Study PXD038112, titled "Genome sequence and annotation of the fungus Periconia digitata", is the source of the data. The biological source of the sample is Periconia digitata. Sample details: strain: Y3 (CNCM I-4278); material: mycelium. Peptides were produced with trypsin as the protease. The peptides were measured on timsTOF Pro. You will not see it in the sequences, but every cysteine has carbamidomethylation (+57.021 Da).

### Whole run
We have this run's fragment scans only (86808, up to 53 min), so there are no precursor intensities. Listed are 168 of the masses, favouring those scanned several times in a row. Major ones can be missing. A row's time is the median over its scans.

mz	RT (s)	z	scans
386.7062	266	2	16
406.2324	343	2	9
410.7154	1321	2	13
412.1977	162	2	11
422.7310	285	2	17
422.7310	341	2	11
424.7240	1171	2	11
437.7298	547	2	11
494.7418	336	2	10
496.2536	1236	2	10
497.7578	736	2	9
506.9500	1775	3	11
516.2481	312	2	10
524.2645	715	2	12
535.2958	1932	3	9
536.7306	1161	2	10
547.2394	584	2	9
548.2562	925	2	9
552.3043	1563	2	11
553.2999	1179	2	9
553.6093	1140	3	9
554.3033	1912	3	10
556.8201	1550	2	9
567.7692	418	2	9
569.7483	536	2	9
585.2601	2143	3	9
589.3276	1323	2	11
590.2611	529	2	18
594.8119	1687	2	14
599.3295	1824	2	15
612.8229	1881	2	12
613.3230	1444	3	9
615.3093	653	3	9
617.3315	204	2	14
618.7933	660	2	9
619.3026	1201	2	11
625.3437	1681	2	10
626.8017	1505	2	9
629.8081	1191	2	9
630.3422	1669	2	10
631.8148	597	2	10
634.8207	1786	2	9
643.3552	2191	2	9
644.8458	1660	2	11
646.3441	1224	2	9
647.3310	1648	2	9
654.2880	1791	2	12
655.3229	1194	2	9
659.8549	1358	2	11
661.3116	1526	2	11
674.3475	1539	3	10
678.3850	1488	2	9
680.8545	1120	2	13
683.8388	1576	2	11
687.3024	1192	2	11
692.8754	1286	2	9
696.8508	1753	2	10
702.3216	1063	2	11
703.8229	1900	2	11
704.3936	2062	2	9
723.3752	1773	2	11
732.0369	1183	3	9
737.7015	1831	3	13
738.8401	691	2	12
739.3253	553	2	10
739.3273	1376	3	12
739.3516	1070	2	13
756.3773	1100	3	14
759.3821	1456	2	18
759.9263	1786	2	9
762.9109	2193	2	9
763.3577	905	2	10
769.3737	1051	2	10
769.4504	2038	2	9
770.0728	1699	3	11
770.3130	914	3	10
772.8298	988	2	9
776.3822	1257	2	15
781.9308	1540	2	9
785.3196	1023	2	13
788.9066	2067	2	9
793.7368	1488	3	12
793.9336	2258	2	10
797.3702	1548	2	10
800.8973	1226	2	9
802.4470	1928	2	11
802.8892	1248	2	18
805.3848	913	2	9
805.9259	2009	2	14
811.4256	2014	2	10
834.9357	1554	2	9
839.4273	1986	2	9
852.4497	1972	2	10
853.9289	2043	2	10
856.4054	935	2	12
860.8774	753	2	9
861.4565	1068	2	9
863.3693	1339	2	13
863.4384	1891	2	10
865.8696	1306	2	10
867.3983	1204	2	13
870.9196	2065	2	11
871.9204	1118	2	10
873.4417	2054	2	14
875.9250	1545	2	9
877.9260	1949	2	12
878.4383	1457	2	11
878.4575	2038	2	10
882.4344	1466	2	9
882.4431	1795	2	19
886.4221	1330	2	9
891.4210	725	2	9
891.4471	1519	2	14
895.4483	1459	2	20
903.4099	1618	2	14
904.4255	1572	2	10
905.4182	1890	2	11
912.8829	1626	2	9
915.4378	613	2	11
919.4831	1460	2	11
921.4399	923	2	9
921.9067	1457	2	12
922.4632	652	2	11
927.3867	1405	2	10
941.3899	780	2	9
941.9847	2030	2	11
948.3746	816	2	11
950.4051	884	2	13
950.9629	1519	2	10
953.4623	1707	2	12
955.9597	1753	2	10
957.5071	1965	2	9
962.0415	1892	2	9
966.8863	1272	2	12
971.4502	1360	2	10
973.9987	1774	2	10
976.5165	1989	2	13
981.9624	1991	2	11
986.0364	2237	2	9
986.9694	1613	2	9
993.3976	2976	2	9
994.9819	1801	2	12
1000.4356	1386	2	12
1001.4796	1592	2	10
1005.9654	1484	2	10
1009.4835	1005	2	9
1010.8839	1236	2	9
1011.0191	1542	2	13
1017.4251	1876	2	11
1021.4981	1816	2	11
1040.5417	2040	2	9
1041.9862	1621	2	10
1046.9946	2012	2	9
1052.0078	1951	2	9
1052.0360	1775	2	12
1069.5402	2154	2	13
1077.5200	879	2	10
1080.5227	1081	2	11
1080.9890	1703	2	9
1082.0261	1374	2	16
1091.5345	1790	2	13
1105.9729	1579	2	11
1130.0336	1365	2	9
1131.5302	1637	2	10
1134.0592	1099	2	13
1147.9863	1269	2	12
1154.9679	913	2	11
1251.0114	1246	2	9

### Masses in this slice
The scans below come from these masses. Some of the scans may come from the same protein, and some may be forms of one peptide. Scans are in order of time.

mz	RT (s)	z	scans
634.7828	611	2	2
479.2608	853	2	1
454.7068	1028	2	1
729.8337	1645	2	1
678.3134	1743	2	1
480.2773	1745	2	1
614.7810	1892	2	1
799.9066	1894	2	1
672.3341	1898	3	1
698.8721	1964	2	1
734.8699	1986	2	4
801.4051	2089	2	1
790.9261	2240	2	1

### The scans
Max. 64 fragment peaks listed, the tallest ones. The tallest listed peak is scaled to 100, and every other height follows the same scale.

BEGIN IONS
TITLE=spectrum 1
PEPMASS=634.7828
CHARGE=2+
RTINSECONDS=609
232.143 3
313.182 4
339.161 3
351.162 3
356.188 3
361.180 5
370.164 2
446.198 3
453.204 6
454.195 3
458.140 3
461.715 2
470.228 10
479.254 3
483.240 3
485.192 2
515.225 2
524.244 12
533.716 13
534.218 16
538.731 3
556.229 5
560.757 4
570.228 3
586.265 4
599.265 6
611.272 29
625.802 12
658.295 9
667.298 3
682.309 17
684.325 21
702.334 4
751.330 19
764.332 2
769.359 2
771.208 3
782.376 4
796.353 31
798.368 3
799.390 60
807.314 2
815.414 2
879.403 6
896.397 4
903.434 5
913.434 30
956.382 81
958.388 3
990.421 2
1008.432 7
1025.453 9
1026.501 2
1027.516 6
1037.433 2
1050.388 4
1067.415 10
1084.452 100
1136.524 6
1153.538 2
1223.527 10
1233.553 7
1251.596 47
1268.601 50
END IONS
What it could be:
#1 AIQCNASYEGR - almost certain
Fragment assignments: y2 at 232.143; y3 at 361.180; y4 at 524.244; y5 at 611.272; y6 at 682.309; y7 at 796.353; y8 at 956.382; y9 at 1084.452; y10^2 at 599.265; b3 at 313.182; b6 at 658.295; b9 at 1037.433; y9-17 at 1067.415; y9-18^2 at 533.716; y9-17^2 at 534.218; b5-17 at 570.228

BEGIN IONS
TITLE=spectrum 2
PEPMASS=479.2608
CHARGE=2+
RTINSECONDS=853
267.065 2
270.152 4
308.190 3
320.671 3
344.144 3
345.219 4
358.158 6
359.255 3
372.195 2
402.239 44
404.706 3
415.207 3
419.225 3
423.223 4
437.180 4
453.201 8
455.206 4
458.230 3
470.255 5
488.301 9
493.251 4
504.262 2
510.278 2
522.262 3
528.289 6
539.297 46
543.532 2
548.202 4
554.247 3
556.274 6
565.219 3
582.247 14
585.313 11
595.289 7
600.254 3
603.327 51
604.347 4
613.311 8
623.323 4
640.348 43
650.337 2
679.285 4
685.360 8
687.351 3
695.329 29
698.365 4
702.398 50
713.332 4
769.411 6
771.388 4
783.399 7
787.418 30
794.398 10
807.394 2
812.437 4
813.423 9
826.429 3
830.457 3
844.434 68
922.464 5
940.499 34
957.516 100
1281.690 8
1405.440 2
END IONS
What it could be:
#1 LGFTHGIGR - almost certain
Fragment assignments: y3 at 345.219; y4 at 402.239; y5 at 539.297; y5^2 at 270.152; y6 at 640.348; y6^2 at 320.671; y7 at 787.418; y8 at 844.434; b4 at 419.225; b5 at 556.274; b6 at 613.311; b8 at 783.399; y6-17 at 623.323; y7-18 at 769.411; y8-18 at 826.429; b6-18 at 595.289; a5 at 528.289; a6 at 585.313; prec-18^2 at 470.255; prec at 957.516

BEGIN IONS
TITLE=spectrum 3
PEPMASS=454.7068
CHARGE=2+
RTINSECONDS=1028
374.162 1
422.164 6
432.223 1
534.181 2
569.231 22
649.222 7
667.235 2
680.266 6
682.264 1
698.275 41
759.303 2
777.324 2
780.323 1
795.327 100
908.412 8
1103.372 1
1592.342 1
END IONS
What it could be:
#1 LPEFCDK - almost certain
Fragment assignments: y3 at 422.164; y4 at 569.231; y5 at 698.275; y6 at 795.327; y5-18 at 680.266; y6-18 at 777.324; prec at 908.412

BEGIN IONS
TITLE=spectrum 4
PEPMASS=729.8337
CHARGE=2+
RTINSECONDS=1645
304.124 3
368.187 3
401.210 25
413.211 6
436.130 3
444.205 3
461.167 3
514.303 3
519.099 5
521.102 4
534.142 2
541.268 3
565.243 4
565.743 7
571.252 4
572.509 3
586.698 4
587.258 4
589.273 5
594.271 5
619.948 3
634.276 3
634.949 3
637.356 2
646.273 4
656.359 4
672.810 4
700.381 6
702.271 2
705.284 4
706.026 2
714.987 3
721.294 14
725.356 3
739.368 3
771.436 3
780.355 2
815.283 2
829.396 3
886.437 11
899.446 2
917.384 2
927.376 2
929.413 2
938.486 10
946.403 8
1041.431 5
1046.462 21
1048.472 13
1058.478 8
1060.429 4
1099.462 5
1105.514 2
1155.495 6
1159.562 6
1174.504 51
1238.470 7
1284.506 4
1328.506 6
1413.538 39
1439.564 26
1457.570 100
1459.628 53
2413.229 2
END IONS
What it could be:
#1 GGNAICGEWIPER - almost certain
Fragment assignments: y3 at 401.210; y4 at 514.303; y5 at 700.381; y7 at 886.437; y8 at 1046.462; y9 at 1159.562; y11^2 at 672.810; b5 at 413.211; b10 at 1058.478; b9-18 at 927.376; b10-17 at 1041.431

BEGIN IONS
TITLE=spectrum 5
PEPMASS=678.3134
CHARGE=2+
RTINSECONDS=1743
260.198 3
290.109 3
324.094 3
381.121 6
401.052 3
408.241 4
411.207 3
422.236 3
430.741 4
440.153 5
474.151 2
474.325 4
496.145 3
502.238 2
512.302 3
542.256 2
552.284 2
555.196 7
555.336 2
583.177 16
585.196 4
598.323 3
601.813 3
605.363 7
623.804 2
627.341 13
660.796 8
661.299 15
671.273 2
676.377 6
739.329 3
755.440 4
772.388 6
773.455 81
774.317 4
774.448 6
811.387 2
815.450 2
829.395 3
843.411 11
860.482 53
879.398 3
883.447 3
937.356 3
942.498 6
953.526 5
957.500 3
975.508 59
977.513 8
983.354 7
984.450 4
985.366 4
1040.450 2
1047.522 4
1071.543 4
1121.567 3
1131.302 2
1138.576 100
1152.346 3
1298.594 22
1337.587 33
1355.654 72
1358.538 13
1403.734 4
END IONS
What it could be:
#1 GCYDSPAMTILK - almost certain
Fragment assignments: y2 at 260.198; y4 at 474.325; y5 at 605.363; y7 at 773.455; y8 at 860.482; y8^2 at 430.741; y9 at 975.508; y10 at 1138.576; y11 at 1298.594; b3 at 381.121; b4 at 496.145; b5 at 583.177; b9 at 983.354; y7-18 at 755.440; y8-17^2 at 422.236; y9-18 at 957.500

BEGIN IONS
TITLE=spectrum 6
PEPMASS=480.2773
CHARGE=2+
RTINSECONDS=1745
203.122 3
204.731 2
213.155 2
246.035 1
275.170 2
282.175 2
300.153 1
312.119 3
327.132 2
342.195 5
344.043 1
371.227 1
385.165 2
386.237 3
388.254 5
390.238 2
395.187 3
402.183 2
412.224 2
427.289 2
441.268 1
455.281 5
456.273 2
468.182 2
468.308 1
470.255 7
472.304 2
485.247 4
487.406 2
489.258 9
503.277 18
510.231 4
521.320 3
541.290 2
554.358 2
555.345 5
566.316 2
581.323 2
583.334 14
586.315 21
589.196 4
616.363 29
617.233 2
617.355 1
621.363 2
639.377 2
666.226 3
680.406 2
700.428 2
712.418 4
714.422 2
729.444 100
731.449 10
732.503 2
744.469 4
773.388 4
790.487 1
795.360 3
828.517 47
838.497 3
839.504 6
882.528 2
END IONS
What it could be:
#1 MVILDLQK - almost certain
Fragment assignments: y2 at 275.170; y3 at 388.254; y4 at 503.277; y5 at 616.363; y6 at 729.444; y7 at 828.517; y3-17 at 371.227; y6-17 at 712.418; a2 at 203.122; internal-VILD at 441.268; internal-ILDL at 455.281; internal-LDLQ at 470.255

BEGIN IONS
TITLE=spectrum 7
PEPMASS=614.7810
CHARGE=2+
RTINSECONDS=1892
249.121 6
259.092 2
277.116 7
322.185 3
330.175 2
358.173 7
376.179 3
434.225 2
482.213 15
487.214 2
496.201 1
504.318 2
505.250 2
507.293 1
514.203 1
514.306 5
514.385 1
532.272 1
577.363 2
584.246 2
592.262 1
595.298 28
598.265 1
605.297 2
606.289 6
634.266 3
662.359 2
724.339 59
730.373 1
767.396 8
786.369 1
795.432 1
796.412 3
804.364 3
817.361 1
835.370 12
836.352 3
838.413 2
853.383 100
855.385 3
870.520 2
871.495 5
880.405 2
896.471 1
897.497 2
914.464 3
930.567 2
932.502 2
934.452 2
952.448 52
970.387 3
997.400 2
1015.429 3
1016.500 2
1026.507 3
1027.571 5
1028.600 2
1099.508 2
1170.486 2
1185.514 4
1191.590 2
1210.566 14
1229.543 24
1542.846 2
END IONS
What it could be:
#1 EFVEELCFR - almost certain
Fragment assignments: y2 at 322.185; y3 at 482.213; y4 at 595.298; y5 at 724.339; y6 at 853.383; y7 at 952.448; y8 at 1099.508; b2 at 277.116; b5 at 634.266; y6-18 at 835.370; y6-17 at 836.352; b3-18 at 358.173; b4-18 at 487.214; a2 at 249.121; internal-EE at 259.092

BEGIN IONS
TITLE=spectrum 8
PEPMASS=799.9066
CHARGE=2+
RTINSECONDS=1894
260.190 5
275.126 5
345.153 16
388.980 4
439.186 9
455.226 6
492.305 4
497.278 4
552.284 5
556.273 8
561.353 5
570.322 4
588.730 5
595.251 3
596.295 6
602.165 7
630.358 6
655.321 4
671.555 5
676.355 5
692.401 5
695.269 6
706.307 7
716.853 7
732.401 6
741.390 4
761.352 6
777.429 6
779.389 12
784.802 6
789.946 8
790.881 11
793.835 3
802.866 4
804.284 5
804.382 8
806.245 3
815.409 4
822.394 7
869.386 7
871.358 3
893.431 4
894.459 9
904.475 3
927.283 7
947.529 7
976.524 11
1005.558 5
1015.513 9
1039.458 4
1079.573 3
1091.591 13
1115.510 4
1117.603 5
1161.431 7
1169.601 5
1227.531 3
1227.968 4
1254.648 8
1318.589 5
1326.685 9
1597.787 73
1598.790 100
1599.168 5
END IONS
What it could be:
#1 CLAYSGGLDTSTILK - more likely than not
Fragment assignments: y2 at 260.190; y5 at 561.353; y7 at 777.429; y9 at 947.529; y11 at 1091.591; y12 at 1254.648; b3 at 345.153; b5 at 595.251; b8 at 822.394; b8-18 at 804.382; prec at 1598.790

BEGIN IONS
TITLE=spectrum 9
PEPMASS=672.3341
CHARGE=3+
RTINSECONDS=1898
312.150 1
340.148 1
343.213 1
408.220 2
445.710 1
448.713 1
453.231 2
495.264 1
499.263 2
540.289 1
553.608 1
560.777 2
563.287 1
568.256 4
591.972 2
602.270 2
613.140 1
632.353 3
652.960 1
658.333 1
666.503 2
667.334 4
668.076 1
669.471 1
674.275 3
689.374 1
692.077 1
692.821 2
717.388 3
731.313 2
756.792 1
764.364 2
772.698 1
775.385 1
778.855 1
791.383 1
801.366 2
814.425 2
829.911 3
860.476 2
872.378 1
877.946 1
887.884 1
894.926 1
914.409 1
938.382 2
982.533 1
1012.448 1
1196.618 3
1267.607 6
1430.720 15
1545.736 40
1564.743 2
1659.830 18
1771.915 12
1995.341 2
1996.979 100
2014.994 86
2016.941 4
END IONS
What it could be:
#1 QDLLDYAAQHDIPVTSTK - highly likely
Fragment assignments: y6 at 632.353; y8 at 860.476; y9^2 at 499.263; y10^2 at 563.287; y11 at 1196.618; y13 at 1430.720; y14 at 1545.736; y15^2 at 829.911; y16 at 1771.915; y14-18^2 at 764.364; y16-17^2 at 877.946; b3-17 at 340.148; b4-17 at 453.231; b5-17 at 568.256; b6-17 at 731.313; b7-18 at 801.366; prec at 2014.994

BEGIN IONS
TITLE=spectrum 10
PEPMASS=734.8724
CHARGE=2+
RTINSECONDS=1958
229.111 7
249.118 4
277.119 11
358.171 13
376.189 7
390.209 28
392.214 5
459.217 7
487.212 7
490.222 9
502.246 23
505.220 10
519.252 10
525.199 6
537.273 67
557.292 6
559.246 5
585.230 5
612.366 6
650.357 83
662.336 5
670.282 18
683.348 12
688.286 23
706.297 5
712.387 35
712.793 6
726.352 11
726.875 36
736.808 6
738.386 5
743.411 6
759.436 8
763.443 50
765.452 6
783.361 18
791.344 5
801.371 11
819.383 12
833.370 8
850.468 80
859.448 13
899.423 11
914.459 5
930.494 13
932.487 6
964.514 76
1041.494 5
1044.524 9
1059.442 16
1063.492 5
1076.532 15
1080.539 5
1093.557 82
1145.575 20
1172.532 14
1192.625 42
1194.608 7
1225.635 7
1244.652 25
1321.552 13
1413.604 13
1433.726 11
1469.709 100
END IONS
What it could be:
#1 EFVENSLLFSQR - almost certain
Fragment assignments: y3 at 390.209; y4 at 537.273; y5 at 650.357; y6 at 763.443; y7 at 850.468; y8 at 964.514; y9 at 1093.557; y10 at 1192.625; b2 at 277.119; b3 at 376.189; b4 at 505.220; b6 at 706.297; b7 at 819.383; b8 at 932.487; y9-17 at 1076.532; b3-18 at 358.171; b4-18 at 487.212; b6-18 at 688.286; b7-18 at 801.371; b8-18 at 914.459; a2 at 249.118; prec-17^2 at 726.352

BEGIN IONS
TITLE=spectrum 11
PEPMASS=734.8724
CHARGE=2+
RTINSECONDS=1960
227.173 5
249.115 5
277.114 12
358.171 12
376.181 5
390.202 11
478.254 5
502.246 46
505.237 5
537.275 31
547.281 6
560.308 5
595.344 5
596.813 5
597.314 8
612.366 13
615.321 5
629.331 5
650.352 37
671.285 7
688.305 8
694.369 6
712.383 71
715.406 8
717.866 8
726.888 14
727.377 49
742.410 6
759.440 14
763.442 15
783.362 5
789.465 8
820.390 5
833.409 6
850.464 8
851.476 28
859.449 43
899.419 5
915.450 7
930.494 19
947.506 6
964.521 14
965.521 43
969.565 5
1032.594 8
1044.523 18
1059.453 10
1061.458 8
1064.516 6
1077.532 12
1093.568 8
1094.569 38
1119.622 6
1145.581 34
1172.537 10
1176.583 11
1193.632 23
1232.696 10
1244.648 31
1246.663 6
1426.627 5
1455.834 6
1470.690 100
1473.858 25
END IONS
The same precursor as scan 10 and at about the same time. Recurring here: scan 10's b3, y3, y4, y5, y6, y7, y8 and y9.
What it could be:
#1 EFVENSLLFSQR - almost certain
Fragment assignments: y3 at 390.202; y4 at 537.275; y5 at 650.352; y6 at 763.442; y7 at 850.464; y8 at 964.521; y9 at 1093.568; y9^2 at 547.281; y10^2 at 596.813; b2 at 277.114; b3 at 376.181; b4 at 505.237; y8-17 at 947.506; b3-18 at 358.171; b6-18 at 688.305; b8-17 at 915.450

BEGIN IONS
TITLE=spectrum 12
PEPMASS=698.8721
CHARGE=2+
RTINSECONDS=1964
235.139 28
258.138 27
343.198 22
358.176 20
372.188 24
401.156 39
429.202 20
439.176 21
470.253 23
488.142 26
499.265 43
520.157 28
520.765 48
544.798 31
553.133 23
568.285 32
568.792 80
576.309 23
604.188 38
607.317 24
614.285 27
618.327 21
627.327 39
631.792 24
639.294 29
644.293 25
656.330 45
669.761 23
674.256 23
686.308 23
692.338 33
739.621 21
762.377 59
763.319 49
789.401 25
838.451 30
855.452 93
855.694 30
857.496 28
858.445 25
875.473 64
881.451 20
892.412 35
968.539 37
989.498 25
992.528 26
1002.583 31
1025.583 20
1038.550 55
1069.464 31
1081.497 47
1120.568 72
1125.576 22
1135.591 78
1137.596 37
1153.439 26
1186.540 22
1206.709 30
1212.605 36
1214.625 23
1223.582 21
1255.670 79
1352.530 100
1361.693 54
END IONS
What it could be:
#1 ALEDLNLENLPR - more likely than not
Fragment assignments: y7 at 855.452; y8 at 968.539; y10 at 1212.605; b4 at 429.202; b6 at 656.330; b10 at 1125.576; y7-17 at 838.451; b6-17 at 639.294

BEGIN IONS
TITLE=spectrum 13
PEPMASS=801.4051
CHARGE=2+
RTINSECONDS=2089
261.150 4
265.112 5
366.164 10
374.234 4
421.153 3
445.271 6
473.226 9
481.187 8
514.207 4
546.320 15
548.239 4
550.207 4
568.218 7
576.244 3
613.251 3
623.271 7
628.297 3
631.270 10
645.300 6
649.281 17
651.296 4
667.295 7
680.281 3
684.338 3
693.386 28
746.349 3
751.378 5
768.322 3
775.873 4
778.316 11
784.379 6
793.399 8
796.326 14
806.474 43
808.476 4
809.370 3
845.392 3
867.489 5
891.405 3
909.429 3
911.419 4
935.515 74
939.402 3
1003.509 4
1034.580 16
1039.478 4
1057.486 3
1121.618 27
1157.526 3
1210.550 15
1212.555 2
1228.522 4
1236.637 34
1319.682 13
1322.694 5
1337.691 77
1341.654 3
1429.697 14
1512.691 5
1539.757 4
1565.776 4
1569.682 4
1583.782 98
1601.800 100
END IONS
What it could be:
#1 TYTDSVELFTALNK - almost certain
Fragment assignments: y2 at 261.150; y3 at 374.234; y4 at 445.271; y5 at 546.320; y6 at 693.386; y7 at 806.474; y8 at 935.515; y9 at 1034.580; y10 at 1121.618; y11 at 1236.637; y12 at 1337.691; b2 at 265.112; b3 at 366.164; b4 at 481.187; b5 at 568.218; b6 at 667.295; b7 at 796.326; b8 at 909.429; b10 at 1157.526; b12 at 1341.654; y12-18 at 1319.682; b5-18 at 550.207; b6-18 at 649.281; b7-18 at 778.316; b8-18 at 891.405; b11-18 at 1210.550; prec at 1601.800

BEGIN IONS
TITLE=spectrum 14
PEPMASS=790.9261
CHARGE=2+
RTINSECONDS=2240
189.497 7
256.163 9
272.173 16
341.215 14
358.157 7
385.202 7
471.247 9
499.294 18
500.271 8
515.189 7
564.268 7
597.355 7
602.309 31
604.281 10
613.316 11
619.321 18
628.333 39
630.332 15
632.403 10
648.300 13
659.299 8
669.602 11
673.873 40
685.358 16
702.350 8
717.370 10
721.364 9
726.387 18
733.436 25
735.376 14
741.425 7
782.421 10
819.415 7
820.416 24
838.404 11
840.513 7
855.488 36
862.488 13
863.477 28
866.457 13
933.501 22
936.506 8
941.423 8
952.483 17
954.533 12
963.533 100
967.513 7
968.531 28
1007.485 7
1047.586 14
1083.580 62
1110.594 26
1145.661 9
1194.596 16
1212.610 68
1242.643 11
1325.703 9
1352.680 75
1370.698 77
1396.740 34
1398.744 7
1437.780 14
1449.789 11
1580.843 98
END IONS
What it could be:
#1 ALALEDLNLENLPR - almost certain
Fragment assignments: y2 at 272.173; y4 at 499.294; y5 at 628.333; y6 at 741.425; y9 at 1083.580; y10 at 1212.610; y11 at 1325.703; y12 at 1396.740; b3 at 256.163; b6 at 613.316; y10-18 at 1194.596; b9-17 at 936.506; prec-17^2 at 782.421; internal-LED at 358.157; internal-LEDL at 471.247
Likely also present: LVQMFTETLTAISK, charge 2, m/z 791.43; its peaks: b3 at 341.215; b5 at 619.321; y8 at 862.488; y9 at 963.533; y10 at 1110.594

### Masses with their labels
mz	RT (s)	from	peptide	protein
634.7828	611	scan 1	AIQCNASYEGR	Argininosuccinate synthase (A0A9W4U9A5)
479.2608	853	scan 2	LGFTHGIGR	Argininosuccinate synthase (A0A9W4U9A5)
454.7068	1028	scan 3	LPEFCDK	Argininosuccinate synthase (A0A9W4U9A5)
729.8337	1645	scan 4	GGNAICGEWIPER	Cytochrome P450 (A0A9W4UNP6)
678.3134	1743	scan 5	GCYDSPAMTILK	Argininosuccinate synthase (A0A9W4U9A5)
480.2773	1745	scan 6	MVILDLQK	Argininosuccinate synthase (A0A9W4U9A5)
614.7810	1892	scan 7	EFVEELCFR	Argininosuccinate synthase (A0A9W4U9A5)
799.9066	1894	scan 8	CLAYSGGLDTSTILK (uncertain)	Argininosuccinate synthase (A0A9W4U9A5), if the peptide is right
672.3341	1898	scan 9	QDLLDYAAQHDIPVTSTK	Argininosuccinate synthase (A0A9W4U9A5)
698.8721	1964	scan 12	ALEDLNLENLPR (uncertain)	Cytochrome P450 (A0A9W4UNP6), if the peptide is right
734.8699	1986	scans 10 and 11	EFVENSLLFSQR	Argininosuccinate synthase (A0A9W4U9A5)
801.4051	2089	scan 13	TYTDSVELFTALNK	Argininosuccinate synthase (A0A9W4U9A5)
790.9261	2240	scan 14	ALALEDLNLENLPR	Cytochrome P450 (A0A9W4UNP6)

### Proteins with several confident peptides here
- Scans 1, 2, 3, 5, 6, 7, 9, 10, 11 and 13: 9 peptides of Argininosuccinate synthase (PDIGIT_LOCUS4742, A0A9W4U9A5). These scans cover residues 58-85, 146-152, 157-174, 240-262, 277-288 and 330-341 of its 415 residues. Scan 8 may belong here too.
- Scans 4 and 14: 2 peptides of Cytochrome P450 (PDIGIT_LOCUS12464, A0A9W4UNP6). These scans cover residues 347-360 and 389-401 of its 507 residues. Scan 12 may belong here too.